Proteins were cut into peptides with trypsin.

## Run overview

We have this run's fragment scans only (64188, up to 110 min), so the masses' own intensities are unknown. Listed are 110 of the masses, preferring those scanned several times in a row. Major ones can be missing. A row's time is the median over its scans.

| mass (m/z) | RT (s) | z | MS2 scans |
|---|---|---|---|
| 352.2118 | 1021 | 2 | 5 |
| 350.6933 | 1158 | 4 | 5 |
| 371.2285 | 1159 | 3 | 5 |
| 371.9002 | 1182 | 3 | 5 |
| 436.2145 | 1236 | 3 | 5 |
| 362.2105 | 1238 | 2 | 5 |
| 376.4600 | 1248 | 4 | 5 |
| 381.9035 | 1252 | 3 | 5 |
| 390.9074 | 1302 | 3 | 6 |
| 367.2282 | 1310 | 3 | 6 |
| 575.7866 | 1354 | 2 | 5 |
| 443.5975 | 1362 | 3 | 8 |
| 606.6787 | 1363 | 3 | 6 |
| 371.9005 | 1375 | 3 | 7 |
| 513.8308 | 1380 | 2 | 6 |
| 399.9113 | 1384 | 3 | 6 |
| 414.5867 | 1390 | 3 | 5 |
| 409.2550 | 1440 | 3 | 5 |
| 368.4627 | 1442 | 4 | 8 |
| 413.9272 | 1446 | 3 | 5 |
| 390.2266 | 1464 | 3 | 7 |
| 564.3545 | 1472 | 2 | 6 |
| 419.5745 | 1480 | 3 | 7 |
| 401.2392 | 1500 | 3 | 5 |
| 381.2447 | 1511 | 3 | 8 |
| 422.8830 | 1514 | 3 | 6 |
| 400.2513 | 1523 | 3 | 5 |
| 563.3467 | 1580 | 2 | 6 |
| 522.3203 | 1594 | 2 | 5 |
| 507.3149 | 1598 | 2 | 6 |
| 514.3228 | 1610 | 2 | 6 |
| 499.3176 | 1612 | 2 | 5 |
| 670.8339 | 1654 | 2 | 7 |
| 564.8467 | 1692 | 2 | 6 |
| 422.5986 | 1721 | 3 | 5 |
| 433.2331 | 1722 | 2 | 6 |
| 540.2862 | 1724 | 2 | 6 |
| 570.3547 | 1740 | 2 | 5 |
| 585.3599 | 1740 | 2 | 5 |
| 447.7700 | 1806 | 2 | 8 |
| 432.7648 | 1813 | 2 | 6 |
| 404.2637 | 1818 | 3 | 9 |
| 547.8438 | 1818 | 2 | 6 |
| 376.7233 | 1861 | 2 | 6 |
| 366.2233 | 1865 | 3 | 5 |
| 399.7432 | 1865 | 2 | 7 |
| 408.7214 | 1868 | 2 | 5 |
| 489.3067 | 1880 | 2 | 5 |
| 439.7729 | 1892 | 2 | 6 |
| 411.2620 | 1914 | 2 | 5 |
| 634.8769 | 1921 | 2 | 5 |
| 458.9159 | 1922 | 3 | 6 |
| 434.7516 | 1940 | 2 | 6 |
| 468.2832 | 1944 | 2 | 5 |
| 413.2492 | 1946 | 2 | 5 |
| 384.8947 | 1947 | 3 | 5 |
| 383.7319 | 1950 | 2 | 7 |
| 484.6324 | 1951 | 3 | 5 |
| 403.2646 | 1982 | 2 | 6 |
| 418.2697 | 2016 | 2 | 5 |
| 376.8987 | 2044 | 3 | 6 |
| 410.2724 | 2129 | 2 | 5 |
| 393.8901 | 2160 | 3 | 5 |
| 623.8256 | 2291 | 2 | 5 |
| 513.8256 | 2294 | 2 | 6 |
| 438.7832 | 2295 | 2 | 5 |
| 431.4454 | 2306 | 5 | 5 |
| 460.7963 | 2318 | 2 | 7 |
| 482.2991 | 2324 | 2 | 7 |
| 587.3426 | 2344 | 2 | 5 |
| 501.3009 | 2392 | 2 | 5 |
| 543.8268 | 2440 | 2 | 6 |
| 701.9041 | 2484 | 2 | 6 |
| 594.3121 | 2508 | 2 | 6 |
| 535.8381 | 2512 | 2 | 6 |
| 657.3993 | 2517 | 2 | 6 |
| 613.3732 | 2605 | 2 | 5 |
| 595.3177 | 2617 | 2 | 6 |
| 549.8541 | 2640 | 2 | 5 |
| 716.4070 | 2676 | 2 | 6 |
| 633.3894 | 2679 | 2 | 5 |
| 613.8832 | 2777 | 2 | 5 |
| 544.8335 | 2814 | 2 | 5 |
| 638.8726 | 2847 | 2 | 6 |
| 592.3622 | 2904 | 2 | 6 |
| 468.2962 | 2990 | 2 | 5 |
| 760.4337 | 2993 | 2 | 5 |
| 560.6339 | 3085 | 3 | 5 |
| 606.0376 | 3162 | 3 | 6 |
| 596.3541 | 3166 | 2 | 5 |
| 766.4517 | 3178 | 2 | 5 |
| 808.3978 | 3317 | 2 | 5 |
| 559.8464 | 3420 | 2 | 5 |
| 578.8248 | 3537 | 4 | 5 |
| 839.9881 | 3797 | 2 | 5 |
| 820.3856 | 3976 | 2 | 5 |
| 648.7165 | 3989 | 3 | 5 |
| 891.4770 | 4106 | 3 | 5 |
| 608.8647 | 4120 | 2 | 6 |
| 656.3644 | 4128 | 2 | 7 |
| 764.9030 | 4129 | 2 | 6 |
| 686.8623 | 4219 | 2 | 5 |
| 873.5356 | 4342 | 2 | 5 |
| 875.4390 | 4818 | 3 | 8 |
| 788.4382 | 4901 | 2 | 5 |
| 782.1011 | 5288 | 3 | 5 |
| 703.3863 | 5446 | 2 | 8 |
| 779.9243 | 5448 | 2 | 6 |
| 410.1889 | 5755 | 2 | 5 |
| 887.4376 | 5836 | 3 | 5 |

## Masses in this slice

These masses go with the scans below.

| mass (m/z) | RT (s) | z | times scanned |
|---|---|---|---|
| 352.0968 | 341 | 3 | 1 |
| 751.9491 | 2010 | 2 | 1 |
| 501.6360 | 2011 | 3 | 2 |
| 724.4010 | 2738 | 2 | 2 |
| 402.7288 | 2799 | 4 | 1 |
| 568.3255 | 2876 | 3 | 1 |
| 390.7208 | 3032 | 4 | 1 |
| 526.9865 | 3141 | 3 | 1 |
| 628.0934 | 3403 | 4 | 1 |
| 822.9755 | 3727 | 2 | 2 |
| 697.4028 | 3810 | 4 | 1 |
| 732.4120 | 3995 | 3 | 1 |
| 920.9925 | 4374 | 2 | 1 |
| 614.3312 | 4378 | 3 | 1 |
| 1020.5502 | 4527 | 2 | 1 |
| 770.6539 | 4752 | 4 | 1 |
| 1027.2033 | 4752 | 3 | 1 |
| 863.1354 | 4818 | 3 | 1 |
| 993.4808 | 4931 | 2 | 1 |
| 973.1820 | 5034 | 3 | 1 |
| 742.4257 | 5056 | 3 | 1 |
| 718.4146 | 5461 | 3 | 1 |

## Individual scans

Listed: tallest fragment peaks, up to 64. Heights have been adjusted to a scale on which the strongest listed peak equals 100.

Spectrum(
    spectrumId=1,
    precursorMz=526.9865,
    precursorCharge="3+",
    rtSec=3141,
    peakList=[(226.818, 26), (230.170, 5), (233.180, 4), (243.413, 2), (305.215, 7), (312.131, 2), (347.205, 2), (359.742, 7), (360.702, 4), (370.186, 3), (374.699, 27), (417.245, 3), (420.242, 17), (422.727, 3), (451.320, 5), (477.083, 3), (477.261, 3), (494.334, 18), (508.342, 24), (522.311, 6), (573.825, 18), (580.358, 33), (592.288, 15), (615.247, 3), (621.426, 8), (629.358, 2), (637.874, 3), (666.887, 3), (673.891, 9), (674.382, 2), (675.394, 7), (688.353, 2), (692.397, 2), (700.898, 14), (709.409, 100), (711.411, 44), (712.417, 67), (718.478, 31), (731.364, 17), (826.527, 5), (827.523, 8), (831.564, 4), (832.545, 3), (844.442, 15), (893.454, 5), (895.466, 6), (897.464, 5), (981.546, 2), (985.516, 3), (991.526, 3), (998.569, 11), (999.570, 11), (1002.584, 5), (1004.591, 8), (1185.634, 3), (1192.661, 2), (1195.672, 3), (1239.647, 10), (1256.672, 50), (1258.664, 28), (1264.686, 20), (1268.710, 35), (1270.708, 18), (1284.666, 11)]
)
Peak identities:
ion	m/z
y1 +K(tmtpro)	451.320
y2 +G	508.342
y3 +I	621.426
y4 +P	718.478
y4 2+	359.742
y5 +L	831.564
y6 2+ +R	494.334
y8 2+ +GD	580.358
b1 +(tmtpro)-D	420.242
b2 +G	477.261
b3 +D	592.288
b4 2+ +R	374.699
b4-NH3	731.364
b5-NH3	844.442
b5-NH3 2+	422.727
intact tag	305.215
Sequences that fit:
#1 (tmtpro)-DGDRLPIGK(tmtpro)	99%

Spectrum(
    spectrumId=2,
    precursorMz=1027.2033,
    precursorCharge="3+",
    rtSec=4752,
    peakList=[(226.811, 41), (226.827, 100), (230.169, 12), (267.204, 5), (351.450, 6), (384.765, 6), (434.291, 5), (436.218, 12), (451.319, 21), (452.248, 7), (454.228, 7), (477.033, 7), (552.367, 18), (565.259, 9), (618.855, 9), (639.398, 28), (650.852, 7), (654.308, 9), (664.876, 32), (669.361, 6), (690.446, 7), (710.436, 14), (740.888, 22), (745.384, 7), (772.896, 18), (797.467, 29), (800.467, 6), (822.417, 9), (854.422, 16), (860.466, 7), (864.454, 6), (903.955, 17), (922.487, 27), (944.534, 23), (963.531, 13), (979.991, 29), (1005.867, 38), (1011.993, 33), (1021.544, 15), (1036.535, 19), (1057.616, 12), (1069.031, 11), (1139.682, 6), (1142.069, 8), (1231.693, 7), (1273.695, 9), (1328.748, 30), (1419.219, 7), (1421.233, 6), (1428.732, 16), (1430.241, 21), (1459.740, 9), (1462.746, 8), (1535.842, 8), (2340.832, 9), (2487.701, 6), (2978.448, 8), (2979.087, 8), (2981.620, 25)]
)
Peak identities:
ion	m/z
y1 +K(tmtpro)	451.319
y2 +T	552.367
y3 +S	639.398
y4 +A	710.436
y5 +S	797.467
y6 +F	944.534
y7 +I	1057.616
y9 +TD	1273.695
b6 2+	650.852
b8 2+ +ED	772.896
b9 2+ +Y	854.422
b10 2+ +V	903.955
b12 2+ +TD	1011.993
b14 2+ +IF	1142.069
y1-NH3	434.291
prec-CH4SO 3+	1005.867
Sequences that fit:
#1 (tmtpro)-GM(ox)ETK(tmtpro)EEDYVTDIFSASTK(tmtpro)	50%
#2 (tmtpro)-GM(ox)ETK(tmtpro)EEDYVTDLFSASTK(tmtpro)	50%

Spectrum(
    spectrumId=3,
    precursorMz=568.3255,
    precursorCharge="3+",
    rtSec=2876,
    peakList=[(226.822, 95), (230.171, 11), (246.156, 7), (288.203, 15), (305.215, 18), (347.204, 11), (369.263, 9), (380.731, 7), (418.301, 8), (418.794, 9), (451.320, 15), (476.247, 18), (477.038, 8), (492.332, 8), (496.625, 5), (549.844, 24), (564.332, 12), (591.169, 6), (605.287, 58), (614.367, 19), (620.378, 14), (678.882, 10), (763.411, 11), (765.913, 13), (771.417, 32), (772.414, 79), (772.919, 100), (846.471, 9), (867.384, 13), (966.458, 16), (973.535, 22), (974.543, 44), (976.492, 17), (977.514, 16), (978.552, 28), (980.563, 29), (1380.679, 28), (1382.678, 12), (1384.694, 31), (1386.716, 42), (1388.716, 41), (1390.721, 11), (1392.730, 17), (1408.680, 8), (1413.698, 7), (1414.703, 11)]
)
Peak identities:
ion	m/z
y2 +AR	246.156
y3 +T	347.204
y4 +E	476.247
y5 +E	605.287
y7 +FD	867.384
y8 +V	966.458
b1 2+ +(tmtpro)-K(tmtpro)	369.263
b2 2+ +V	418.794
b3 2+ +F	492.332
b4 2+ +D	549.844
b5 2+ +E	614.367
b6 2+ +E	678.882
intact tag	305.215
Sequences that fit:
#1 (tmtpro)-K(tmtpro)VFDEETAR	99%

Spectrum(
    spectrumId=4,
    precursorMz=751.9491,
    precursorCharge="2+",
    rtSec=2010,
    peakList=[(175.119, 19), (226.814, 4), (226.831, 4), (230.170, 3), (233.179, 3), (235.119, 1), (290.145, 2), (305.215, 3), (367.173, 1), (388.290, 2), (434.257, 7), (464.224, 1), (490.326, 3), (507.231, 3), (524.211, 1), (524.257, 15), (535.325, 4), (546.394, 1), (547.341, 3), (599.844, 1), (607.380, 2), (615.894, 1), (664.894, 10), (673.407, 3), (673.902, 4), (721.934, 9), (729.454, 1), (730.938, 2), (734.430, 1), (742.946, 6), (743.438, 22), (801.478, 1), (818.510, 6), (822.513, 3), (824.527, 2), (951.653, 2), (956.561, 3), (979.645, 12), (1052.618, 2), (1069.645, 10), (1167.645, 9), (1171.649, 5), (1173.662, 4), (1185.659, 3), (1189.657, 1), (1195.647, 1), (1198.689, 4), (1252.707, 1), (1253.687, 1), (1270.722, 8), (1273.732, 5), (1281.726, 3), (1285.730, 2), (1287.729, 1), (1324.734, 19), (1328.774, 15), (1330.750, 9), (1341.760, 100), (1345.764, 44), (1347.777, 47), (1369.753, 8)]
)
Peak identities:
ion	m/z
y1 +R	175.119
y2 +D	290.145
y4 +PH	524.257
y5 +K(tmtpro)	956.561
y6 +L	1069.645
y6 2+	535.325
b1 +(tmtpro)-E	434.257
b2 +L	547.341
b3 +K(tmtpro)	979.645
b5 2+ +PH	607.380
b6 +D	1328.774
b6 2+	664.894
y4-NH3	507.231
y6-NH3	1052.618
a3	951.653
prec-H2O 2+	742.946
prec-NH3 2+	743.438
intact tag	305.215
Sequences that fit:
#1 (tmtpro)-ELK(tmtpro)PHDR	90%

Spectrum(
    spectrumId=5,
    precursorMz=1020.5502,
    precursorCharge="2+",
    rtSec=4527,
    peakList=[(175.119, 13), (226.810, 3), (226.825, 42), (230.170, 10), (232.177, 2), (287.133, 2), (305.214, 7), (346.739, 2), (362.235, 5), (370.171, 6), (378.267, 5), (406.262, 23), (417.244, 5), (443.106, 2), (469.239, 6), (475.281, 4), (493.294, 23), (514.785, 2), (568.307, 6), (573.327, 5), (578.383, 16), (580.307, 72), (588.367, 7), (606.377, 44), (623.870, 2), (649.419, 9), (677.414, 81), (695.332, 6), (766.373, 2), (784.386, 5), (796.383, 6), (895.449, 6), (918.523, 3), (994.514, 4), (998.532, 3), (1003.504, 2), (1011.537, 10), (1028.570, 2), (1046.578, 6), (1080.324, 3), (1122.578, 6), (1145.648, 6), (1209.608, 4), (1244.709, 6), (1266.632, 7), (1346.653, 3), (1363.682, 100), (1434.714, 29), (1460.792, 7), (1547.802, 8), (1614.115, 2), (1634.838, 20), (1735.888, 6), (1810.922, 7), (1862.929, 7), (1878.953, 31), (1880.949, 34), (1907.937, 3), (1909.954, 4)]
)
Peak identities:
ion	m/z
y1 +R	175.119
y3 +LE	417.244
y4 +Y	580.307
y5 +D	695.332
y6 +T	796.383
y7 +V	895.449
y8 +V	994.514
y9 +Q	1122.578
y10 +S	1209.608
y11 +G	1266.632
y12 +P	1363.682
y13 +A	1434.714
y14 +L	1547.802
y15 +S	1634.838
b1 +(tmtpro)-T	406.262
b2 +S	493.294
b3 +L	606.377
b4 +A	677.414
b7 +PGS	918.523
b8 +Q	1046.578
b9 +V	1145.648
b10 +V	1244.709
b12 +TD	1460.792
y2-NH3	287.133
y12-NH3	1346.653
b2-H2O	475.281
b3-H2O	588.367
b8-H2O	1028.570
a1	378.267
a3	578.383
a4	649.419
prec-H2O 2+	1011.537
int PGSQ	370.171
int PGSQV	469.239
int PGSQVV	568.307
intact tag	305.214
Sequences that fit:
#1 (tmtpro)-TSLAPGSQVVTDYLER	99%

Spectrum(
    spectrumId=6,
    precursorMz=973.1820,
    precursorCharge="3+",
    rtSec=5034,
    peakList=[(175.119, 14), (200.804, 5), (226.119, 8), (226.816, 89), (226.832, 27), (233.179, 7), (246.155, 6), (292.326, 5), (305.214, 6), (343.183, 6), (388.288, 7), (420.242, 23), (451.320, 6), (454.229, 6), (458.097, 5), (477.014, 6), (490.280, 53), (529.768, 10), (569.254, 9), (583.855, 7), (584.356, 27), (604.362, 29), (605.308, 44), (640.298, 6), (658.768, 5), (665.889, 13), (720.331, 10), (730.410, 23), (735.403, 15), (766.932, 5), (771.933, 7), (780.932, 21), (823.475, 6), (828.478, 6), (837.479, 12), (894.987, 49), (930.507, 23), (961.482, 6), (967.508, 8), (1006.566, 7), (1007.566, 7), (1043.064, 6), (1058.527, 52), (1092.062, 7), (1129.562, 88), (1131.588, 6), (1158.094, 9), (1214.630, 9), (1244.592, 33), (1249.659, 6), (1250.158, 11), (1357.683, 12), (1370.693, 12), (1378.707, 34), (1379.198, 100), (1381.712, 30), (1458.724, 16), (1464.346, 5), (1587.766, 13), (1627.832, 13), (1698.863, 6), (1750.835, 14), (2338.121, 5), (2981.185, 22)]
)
Peak identities:
ion	m/z
y1 +R	175.119
y2 +A	246.155
y4 +LM	490.280
y5 +D	605.308
y6 +D	720.331
y8 +QI	961.482
y9 +P	1058.527
y9 2+	529.768
y10 +A	1129.562
y11 +D	1244.592
y12 +I	1357.683
y13 +T	1458.724
y14 +E	1587.766
y15 +Y	1750.835
y16 2+ +K(tmtpro)	1092.062
y19 2+ +ALM	1249.659
b1 +(tmtpro)-D	420.242
b3 +AL	604.362
b4 +M	735.403
b5 2+ +K(tmtpro)	584.356
b6 2+ +Y	665.889
b7 2+ +E	730.410
b8 2+ +T	780.932
b9 2+ +I	837.479
b10 2+ +D	894.987
b11 2+ +A	930.507
b13 2+ +PQ	1043.064
b16 2+ +IDD	1214.630
b8-H2O 2+	771.933
b9-H2O 2+	828.478
prec-NH3 3+	967.508
int PQ	226.119
int PQID	454.229
int PQIDD	569.254
intact tag	305.214
y19 2+ 13C	1250.158
Sequences that fit:
#1 (tmtpro)-DALMK(tmtpro)YETIDAPQIDDLMAR	99%

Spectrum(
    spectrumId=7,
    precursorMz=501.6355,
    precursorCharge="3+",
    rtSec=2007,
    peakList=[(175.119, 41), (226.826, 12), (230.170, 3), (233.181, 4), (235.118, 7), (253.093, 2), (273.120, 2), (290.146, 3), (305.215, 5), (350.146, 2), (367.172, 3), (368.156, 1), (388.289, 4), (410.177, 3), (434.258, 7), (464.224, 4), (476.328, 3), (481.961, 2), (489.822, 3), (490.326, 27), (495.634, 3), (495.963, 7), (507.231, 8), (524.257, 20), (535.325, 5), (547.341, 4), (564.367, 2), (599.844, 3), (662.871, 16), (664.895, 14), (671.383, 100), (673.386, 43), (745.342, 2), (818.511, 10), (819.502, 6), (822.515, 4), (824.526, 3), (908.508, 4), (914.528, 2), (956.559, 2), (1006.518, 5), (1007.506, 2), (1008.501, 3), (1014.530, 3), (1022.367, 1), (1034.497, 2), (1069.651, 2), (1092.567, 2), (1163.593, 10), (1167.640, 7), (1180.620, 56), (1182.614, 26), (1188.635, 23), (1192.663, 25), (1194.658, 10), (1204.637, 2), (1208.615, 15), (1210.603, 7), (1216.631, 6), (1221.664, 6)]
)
The same neutral mass as scan 4, in a different charge state and at about the same time. The peaks in common include scan 4's b2, b6 2+, y1, y2, y4, y5, y6 and y6 2+.
Peak identities:
ion	m/z
y1 +R	175.119
y2 +D	290.146
y4 +PH	524.257
y5 +K(tmtpro)	956.559
y6 +L	1069.651
y6 2+	535.325
b1 +(tmtpro)-E	434.258
b2 +L	547.341
b3 2+ +K(tmtpro)	490.326
b6 2+ +PHD	664.895
y2-NH3	273.120
y3-NH3	410.177
y4-NH3	507.231
prec-H2O 3+	495.634
prec-NH3 3+	495.963
int PHD	350.146
intact tag	305.215
Sequences that fit:
#1 (tmtpro)-ELK(tmtpro)PHDR	98%

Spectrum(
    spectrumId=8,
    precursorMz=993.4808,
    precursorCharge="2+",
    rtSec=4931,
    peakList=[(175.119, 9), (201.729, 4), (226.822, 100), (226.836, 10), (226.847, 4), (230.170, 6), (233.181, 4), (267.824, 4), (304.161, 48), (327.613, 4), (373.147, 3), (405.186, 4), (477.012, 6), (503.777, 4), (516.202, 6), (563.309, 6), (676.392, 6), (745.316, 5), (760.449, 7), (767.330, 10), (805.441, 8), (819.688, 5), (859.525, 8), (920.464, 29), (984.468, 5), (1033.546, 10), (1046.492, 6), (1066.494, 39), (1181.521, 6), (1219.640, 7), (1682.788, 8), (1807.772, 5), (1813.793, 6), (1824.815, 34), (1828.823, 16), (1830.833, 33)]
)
Peak identities:
ion	m/z
y1 +R	175.119
y2 +E	304.161
y6	767.330
y8 +LW	1066.494
y9 +D	1181.521
b4	563.309
b5 +L	676.392
b6 +E	805.441
b7 +D	920.464
b8 +L	1033.546
b13	1682.788
y4-NH3	516.202
prec-H2O 2+	984.468
Sequences that fit:
#1 (tmtpro)-GGGSLEDLWSFNDER	99%

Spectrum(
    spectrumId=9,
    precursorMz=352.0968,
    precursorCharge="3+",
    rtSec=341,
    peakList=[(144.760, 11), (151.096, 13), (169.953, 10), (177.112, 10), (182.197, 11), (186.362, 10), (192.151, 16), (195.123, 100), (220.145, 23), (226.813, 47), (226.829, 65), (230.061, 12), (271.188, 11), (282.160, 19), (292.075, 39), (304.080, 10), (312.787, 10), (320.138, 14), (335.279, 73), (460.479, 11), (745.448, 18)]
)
Peak identities: none
Sequences that fit: unidentified

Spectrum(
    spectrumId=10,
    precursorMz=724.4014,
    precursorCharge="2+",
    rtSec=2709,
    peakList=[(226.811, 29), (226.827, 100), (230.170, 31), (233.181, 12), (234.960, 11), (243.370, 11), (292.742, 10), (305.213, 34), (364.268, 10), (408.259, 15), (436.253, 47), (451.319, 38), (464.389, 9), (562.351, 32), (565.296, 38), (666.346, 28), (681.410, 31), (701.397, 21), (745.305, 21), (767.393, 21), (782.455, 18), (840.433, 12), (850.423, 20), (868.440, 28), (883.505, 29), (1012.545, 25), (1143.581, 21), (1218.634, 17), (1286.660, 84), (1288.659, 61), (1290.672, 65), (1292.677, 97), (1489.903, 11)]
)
Peak identities:
ion	m/z
y1 +K(tmtpro)	451.319
y3 +TE	681.410
y6 +TTE	1012.545
b1 +(tmtpro)-M	436.253
b4 +TTE	767.393
b5 +T	868.440
y2-H2O	562.351
b5-H2O	850.423
a1	408.259
intact tag	305.213
Sequences that fit:
#1 (tmtpro)-MTTETEK(tmtpro)	25%
#2 (tmtpro)-MTETTEK(tmtpro)	10%

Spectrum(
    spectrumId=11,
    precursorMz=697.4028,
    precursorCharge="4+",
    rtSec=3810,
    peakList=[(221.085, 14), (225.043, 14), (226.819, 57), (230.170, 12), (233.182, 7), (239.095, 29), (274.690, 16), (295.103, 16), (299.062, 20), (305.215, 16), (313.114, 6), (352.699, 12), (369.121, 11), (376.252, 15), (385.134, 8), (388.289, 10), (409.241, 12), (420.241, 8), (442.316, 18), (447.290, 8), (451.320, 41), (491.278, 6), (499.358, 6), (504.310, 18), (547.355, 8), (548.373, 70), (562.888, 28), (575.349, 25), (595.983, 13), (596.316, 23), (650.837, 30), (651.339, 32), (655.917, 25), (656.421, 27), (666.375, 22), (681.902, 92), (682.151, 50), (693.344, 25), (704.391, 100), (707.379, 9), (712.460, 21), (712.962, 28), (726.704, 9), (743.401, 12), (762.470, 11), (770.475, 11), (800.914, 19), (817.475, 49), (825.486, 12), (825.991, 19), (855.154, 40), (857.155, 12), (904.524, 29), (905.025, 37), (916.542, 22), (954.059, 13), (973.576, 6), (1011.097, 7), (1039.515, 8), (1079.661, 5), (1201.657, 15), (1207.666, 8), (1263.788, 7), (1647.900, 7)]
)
Peak identities:
ion	m/z
y1 +K(tmtpro)	451.320
y2 2+ +K(tmtpro)	442.316
y4 2+ +QI	562.888
b1 +(tmtpro)-A	376.252
b2 +A	447.290
b3 +G	504.310
b4 +A	575.349
b5 +E	704.391
b6 +L	817.475
b7 +V	916.542
a4	547.355
intact tag	305.215
Sequences that fit:
#1 (tmtpro)-AAGAELVGMEDLAEQIK(tmtpro)K(tmtpro) via the M+1 peak	99%

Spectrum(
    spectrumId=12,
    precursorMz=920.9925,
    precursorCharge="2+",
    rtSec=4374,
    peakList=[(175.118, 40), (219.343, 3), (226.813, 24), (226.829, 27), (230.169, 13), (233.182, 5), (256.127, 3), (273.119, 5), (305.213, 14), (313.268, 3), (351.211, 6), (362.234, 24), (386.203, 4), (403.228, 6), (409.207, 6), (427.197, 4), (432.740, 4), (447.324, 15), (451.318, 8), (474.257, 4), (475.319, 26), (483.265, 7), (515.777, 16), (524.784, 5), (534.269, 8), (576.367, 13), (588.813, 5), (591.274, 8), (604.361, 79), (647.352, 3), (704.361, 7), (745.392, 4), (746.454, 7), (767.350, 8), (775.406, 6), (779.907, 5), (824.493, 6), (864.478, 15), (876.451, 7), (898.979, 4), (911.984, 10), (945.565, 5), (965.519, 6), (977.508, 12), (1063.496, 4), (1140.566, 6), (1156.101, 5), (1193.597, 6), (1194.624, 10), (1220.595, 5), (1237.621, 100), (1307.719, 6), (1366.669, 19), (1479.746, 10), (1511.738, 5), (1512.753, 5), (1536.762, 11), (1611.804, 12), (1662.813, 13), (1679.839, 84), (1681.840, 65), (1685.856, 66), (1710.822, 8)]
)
Peak identities:
ion	m/z
y1 +R	175.118
y3 +ID	403.228
y4 +M	534.269
y5 +I	647.352
y6 +Q	775.406
y7 +T	876.451
y8 +T	977.508
y9 +Y	1140.566
y10 +P	1237.621
y11 +E	1366.669
y12 +L	1479.746
b1 +(tmtpro)-G	362.234
b2 +L	475.319
b3 +E	604.361
b5 +PY	864.478
b6 +T	965.519
b8 +TQ	1194.624
b9 +I	1307.719
y2-NH3	273.119
y3-NH3	386.203
y10-NH3	1220.595
a2	447.324
a3	576.367
prec-H2O 2+	911.984
int PYTTQ	591.274
int PYTTQI	704.361
intact tag	305.213
Sequences that fit:
#1 (tmtpro)-GLEPYTTQIMIDR	99%

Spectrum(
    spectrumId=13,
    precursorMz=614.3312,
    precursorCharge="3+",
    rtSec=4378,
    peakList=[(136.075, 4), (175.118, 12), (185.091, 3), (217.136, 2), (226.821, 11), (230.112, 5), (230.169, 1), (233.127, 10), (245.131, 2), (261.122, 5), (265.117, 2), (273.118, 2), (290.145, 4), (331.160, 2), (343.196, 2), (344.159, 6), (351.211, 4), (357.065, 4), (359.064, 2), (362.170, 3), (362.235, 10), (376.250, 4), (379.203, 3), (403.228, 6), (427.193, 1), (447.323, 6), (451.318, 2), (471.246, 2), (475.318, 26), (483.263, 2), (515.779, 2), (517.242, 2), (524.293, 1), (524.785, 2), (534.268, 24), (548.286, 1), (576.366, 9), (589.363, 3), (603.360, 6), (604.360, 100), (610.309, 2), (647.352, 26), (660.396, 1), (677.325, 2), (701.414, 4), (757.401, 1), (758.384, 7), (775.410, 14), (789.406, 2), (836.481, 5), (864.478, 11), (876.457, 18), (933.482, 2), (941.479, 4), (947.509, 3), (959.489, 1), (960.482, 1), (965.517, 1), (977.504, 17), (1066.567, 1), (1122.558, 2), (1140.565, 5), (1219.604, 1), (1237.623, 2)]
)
The same neutral mass as scan 12, in a different charge state and at about the same time. Recurring here: that scan's y3, y4, y5, y6, y7, y8, y9 and y10.
Peak identities:
ion	m/z
y1 +R	175.118
y2 +D	290.145
y3 +I	403.228
y4 +M	534.268
y5 +I	647.352
y6 +Q	775.410
y7 +T	876.457
y8 +T	977.504
y9 +Y	1140.565
y10 +P	1237.623
b1 +(tmtpro)-G	362.235
b2 +L	475.318
b3 +E	604.360
b4 +P	701.414
b5 +Y	864.478
b6 +T	965.517
b7 +T	1066.567
y2-NH3	273.118
y4-NH3	517.242
y6-H2O	757.401
y6-NH3	758.384
y6-H2O 2+	379.203
y8-H2O	959.489
y8-NH3	960.482
y9-H2O	1122.558
y10-H2O	1219.604
y10-H2O 2+	610.309
b6-H2O	947.509
a2	447.323
a3	576.366
a5	836.481
int IM-CO	217.136
int TQ	230.112
int PY-CO	233.127
int IM	245.131
int PY	261.122
int YT	265.117
int TTQ	331.160
int TQI	343.196
int PYT-H2O	344.159
int PYT	362.170
imm(Y)	136.075
Sequences that fit:
#1 (tmtpro)-GLEPYTTQIMIDR	99%

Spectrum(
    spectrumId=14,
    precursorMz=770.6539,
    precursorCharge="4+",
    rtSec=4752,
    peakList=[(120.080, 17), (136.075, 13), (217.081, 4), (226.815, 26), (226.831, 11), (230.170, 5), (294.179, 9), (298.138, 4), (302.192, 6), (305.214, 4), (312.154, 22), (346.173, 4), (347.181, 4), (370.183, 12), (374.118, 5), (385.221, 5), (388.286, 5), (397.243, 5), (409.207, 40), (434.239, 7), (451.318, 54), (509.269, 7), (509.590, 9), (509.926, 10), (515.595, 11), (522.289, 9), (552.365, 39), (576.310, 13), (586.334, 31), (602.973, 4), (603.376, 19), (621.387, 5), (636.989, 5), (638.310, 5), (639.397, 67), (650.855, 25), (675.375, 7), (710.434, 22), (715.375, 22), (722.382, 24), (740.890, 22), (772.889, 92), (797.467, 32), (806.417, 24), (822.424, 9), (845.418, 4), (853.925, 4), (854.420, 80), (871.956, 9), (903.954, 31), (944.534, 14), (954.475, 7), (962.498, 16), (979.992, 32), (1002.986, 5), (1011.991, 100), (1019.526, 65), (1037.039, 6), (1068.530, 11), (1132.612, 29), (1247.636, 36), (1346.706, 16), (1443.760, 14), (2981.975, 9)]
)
Peak identities:
ion	m/z
y1 +K(tmtpro)	451.318
y2 +T	552.365
y3 +S	639.397
y4 +A	710.434
y5 +S	797.467
y6 +F	944.534
b2 +(tmtpro)-GM(ox)	509.269
b3 +E	638.310
b5 2+ +TK(tmtpro)	586.334
b6 2+ +E	650.855
b7 2+ +E	715.375
b8 2+ +D	772.889
b9 2+ +Y	854.420
b10 2+ +V	903.954
b11 2+ +T	954.475
b12 2+ +D	1011.991
b13 2+ +I	1068.530
y3-H2O	621.387
b9-H2O 2+	845.418
b12-H2O 2+	1002.986
int TD	217.081
int EED	374.118
int K(tmtpro)EED	806.417
imm(F)	120.080
imm(Y)	136.075
intact tag	305.214
Sequences that fit:
#1 (tmtpro)-GM(ox)ETK(tmtpro)EEDYVTDIFSASTK(tmtpro)	50%
#2 (tmtpro)-GM(ox)ETK(tmtpro)EEDYVTDLFSASTK(tmtpro)	50%

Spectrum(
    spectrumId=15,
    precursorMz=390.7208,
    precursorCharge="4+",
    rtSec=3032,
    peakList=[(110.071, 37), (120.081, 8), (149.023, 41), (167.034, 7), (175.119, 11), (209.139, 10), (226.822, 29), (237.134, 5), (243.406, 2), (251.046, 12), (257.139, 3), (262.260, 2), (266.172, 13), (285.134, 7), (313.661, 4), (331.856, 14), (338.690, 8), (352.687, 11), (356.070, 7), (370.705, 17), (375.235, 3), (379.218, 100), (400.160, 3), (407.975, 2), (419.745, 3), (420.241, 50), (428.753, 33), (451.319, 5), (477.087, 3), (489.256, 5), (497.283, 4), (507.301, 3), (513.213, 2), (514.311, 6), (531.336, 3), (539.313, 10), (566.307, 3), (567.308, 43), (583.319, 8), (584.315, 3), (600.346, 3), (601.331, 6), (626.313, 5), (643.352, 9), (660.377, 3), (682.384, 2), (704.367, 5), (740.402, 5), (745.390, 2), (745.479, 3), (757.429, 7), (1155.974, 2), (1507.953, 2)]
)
Peak identities:
ion	m/z
y1 +R	175.119
y4 +SLR	531.336
y4 2+	266.172
y5 +E	660.377
y6 +P	757.429
y6 2+	379.218
y7 2+ +V	428.753
y8 2+ +H	497.283
y8 3+	331.856
b1 +(tmtpro)-D	420.241
b2 +F	567.308
b3 +H	704.367
b3 2+	352.687
y4-NH3	514.311
y5-NH3	643.352
y6-NH3	740.402
y6-NH3 2+	370.705
y7-H2O 2+	419.745
a2	539.313
int HV-CO	209.139
int HV	237.134
int FH-CO	257.139
int FH	285.134
int PESLR	583.319
imm(H)	110.071
imm(F)	120.081
Sequences that fit:
#1 (tmtpro)-DFHVPESLRR	99%

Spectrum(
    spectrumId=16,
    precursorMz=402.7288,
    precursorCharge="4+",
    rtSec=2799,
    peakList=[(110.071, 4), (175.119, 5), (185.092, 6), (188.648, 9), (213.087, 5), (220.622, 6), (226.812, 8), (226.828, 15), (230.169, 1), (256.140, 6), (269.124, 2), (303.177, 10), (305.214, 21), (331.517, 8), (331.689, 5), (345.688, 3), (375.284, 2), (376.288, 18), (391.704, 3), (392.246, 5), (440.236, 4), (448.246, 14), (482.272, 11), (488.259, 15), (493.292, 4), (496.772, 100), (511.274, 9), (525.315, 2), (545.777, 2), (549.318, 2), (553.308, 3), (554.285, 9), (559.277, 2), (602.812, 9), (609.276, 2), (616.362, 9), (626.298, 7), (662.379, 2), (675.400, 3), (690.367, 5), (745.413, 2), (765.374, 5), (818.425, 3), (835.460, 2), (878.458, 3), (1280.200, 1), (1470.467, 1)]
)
Peak identities:
ion	m/z
y1 +R	175.119
y2 +Q	303.177
y3 +H	440.236
y3 2+	220.622
y4 +A	511.274
y4 2+	256.140
y5 +D	626.298
y6 2+ +R	391.704
y7 2+ +L	448.246
y8 2+ +P	496.772
y8 3+	331.517
y9 2+ +D	554.285
y10 2+ +P	602.812
b3 +(tmtpro)-VPD	616.362
b7 2+	549.318
y5-NH3	609.276
y6-NH3	765.374
y7-NH3	878.458
y8-NH3 2+	488.259
y9-NH3 2+	545.777
a1	376.288
int PD-CO	185.092
int PD	213.087
int DPLR	482.272
int PLRDA	553.308
int PLRDAH	690.367
imm(H)	110.071
intact tag	305.214
Sequences that fit:
#1 (tmtpro)-VPDPLRDAHQR	99%

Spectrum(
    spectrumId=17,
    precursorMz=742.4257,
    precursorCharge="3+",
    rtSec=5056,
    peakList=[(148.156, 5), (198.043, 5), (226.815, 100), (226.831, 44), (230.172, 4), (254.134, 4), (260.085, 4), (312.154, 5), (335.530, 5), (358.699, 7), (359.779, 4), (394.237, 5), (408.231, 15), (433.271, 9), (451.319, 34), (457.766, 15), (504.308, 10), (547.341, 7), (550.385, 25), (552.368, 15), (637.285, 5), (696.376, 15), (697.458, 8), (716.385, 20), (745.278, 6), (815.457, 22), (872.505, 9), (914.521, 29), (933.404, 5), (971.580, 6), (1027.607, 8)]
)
Peak identities:
ion	m/z
y1 +K(tmtpro)	451.319
y2 +V	550.385
y3 +F	697.458
b1 +(tmtpro)-Q	433.271
b2 +A	504.308
b4 +PD	716.385
b5 +V	815.457
b6 +V	914.521
b7 +L	1027.607
int PDV	312.154
Sequences that fit:
#1 (tmtpro)-QAPDVVLLDGESFVK(tmtpro)	99%

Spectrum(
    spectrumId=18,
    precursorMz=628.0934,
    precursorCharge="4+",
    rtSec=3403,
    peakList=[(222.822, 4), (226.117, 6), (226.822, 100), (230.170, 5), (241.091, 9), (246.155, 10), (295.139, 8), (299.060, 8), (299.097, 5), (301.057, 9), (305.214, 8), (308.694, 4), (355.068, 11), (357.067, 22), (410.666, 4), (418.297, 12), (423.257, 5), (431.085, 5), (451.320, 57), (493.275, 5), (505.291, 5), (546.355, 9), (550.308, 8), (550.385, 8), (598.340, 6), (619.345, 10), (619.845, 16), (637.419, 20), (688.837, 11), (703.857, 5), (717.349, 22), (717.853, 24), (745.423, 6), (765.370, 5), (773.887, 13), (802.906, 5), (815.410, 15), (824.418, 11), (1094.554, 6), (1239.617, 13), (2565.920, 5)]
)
Peak identities:
ion	m/z
y1 +K(tmtpro)	451.320
y2 +V	550.385
y3 +S	637.419
b1 +(tmtpro)-I	418.297
b2 +Q	546.355
b8	1239.617
b9 2+ +H	688.837
b10 2+ +G	717.349
b11 2+ +I	773.887
b12 2+ +T	824.418
y5-NH3 2+	423.257
b11-NH3 2+	765.370
b12-H2O 2+	815.410
intact tag	305.214
b10 2+ 13C	717.853
Sequences that fit:
#1 (tmtpro)-IQSEYNEAHGITPQSVK(tmtpro)	99%

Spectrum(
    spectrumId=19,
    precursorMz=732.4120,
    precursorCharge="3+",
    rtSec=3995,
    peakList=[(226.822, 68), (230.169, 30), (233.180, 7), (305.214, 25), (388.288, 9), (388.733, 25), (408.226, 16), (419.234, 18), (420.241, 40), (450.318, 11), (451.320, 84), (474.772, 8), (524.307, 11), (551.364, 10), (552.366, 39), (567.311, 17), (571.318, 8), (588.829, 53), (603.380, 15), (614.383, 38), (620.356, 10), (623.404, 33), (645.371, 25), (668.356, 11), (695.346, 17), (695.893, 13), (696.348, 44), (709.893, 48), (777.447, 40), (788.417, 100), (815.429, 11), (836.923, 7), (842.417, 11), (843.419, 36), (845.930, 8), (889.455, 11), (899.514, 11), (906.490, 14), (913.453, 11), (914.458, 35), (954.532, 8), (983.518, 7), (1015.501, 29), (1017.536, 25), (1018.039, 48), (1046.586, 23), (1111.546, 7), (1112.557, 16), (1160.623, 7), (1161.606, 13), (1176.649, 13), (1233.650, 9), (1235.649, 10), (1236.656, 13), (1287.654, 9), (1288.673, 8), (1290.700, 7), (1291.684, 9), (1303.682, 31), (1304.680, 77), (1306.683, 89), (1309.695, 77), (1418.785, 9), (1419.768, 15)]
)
Peak identities:
ion	m/z
y1 +K(tmtpro)	451.320
y2 +Y	614.383
y3 +Y	777.447
y4 +E	906.490
y9	1419.768
b4 2+	388.733
b6 2+ +TA	474.772
b7 2+ +V	524.307
b8 +E	1176.649
b8 2+	588.829
b9 2+ +L	645.371
b10 +E	1418.785
b10 2+	709.893
y4-NH3	889.455
intact tag	305.214
Sequences that fit:
#1 (tmtpro)-SRIDTAVELEYYK(tmtpro)	99%

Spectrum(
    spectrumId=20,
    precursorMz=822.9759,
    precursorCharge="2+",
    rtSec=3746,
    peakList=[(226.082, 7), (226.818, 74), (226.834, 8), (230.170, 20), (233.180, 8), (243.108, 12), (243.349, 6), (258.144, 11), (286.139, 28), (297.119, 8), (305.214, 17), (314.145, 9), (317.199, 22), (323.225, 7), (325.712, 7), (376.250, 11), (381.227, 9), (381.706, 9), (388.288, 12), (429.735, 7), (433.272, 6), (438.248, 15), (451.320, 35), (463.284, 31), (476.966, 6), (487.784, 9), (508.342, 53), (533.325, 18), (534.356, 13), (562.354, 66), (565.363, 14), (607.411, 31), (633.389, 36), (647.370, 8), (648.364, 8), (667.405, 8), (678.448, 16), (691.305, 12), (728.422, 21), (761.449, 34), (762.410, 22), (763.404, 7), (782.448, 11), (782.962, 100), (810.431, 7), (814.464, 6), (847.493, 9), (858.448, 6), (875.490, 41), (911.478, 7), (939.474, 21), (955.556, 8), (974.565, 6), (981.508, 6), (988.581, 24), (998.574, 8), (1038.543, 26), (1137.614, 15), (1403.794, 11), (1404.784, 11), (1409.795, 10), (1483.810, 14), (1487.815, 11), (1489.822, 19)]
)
Peak identities:
ion	m/z
y1 +K(tmtpro)	451.320
y2 +G	508.342
y3 +V	607.411
b2 +(tmtpro)-ID	533.325
b3 +N	647.370
b4 +Y	810.431
b5 +E	939.474
b6 +V	1038.543
b7 +V	1137.614
a5	911.478
prec-NH3 2+	814.464
intact tag	305.214
Sequences that fit:
#1 (tmtpro)-IDNYEVVGK(tmtpro)	99%

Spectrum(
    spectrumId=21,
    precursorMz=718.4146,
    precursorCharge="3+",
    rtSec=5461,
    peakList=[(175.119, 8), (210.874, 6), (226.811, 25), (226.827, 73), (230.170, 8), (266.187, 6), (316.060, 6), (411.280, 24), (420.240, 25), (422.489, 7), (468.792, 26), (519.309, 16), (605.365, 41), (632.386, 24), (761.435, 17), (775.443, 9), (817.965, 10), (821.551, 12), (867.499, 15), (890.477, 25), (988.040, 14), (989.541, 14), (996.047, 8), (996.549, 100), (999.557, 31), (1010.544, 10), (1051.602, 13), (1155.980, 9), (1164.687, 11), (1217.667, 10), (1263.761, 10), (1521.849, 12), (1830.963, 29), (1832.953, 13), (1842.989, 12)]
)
Peak identities:
ion	m/z
y1 +R	175.119
y4 +LK(tmtpro)T	821.551
y4 2+	411.280
y5 2+ +D	468.792
y6 +D	1051.602
y7 +I	1164.687
y8 +V	1263.761
y10 +EE	1521.849
y11 2+ +L	817.965
y12 2+ +V	867.499
b1 +(tmtpro)-D	420.240
b2 +V	519.309
b3 +L	632.386
b4 +E	761.435
b5 +E	890.477
b6 +V	989.541
b8 +ID	1217.667
Sequences that fit:
#1 (tmtpro)-DVLEEVIDDLK(tmtpro)TR	99%

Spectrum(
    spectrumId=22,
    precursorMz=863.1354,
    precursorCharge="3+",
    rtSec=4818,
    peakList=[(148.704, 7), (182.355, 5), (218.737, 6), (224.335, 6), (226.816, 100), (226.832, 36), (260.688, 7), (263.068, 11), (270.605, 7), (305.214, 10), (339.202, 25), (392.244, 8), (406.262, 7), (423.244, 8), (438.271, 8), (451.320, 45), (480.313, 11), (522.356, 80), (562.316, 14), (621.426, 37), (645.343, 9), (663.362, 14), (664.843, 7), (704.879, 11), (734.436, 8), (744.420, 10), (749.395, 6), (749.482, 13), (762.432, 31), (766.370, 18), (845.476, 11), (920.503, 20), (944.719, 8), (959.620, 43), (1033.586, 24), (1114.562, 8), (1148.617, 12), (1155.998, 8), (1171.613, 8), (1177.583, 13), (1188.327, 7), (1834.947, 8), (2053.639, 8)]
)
Peak identities:
ion	m/z
y1 +K(tmtpro)	451.320
y2 +A	522.356
y3 +V	621.426
y4 +Q	749.482
y6 +PL	959.620
y6 2+	480.313
b3 +(tmtpro)-EGA	562.316
b4 +T	663.362
b5 +V	762.432
b7 +TG	920.503
b8 +L	1033.586
b9 +D	1148.617
b5-H2O	744.420
b6-H2O	845.476
a1	406.262
a5	734.436
int DM(ox)	263.068
int PLQ	339.202
int PLQV	438.271
intact tag	305.214
Sequences that fit:
#1 (tmtpro)-EGATVTGLDM(ox)GFEPLQVAK(tmtpro)	99%

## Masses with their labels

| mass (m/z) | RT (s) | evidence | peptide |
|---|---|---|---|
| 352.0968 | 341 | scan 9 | unassigned |
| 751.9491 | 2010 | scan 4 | (tmtpro)-ELK(tmtpro)PHDR |
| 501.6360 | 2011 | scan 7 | (tmtpro)-ELK(tmtpro)PHDR |
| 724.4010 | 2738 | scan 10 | (tmtpro)-MTTETEK(tmtpro) (only a guess) |
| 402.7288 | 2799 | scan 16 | (tmtpro)-VPDPLRDAHQR |
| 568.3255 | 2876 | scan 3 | (tmtpro)-K(tmtpro)VFDEETAR |
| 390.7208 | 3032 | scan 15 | (tmtpro)-DFHVPESLRR |
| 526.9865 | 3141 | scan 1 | (tmtpro)-DGDRLPIGK(tmtpro) |
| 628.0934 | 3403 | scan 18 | (tmtpro)-IQSEYNEAHGITPQSVK(tmtpro) |
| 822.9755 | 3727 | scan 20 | (tmtpro)-IDNYEVVGK(tmtpro) |
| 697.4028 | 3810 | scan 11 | (tmtpro)-AAGAELVGMEDLAEQIK(tmtpro)K(tmtpro) via the M+1 peak |
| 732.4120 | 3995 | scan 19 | (tmtpro)-SRIDTAVELEYYK(tmtpro) |
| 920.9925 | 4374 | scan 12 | (tmtpro)-GLEPYTTQIMIDR |
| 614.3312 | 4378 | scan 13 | (tmtpro)-GLEPYTTQIMIDR |
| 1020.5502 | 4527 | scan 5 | (tmtpro)-TSLAPGSQVVTDYLER |
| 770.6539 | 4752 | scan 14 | (tmtpro)-GM(ox)ETK(tmtpro)EEDYVTDIFSASTK(tmtpro) (I or L uncertain) |
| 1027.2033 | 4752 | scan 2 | (tmtpro)-GM(ox)ETK(tmtpro)EEDYVTDIFSASTK(tmtpro) (I or L uncertain) |
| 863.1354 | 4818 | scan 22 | (tmtpro)-EGATVTGLDM(ox)GFEPLQVAK(tmtpro) |
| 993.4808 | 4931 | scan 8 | (tmtpro)-GGGSLEDLWSFNDER |
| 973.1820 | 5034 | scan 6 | (tmtpro)-DALMK(tmtpro)YETIDAPQIDDLMAR |
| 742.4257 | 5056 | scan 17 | (tmtpro)-QAPDVVLLDGESFVK(tmtpro) |
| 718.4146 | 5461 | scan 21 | (tmtpro)-DVLEEVIDDLK(tmtpro)TR |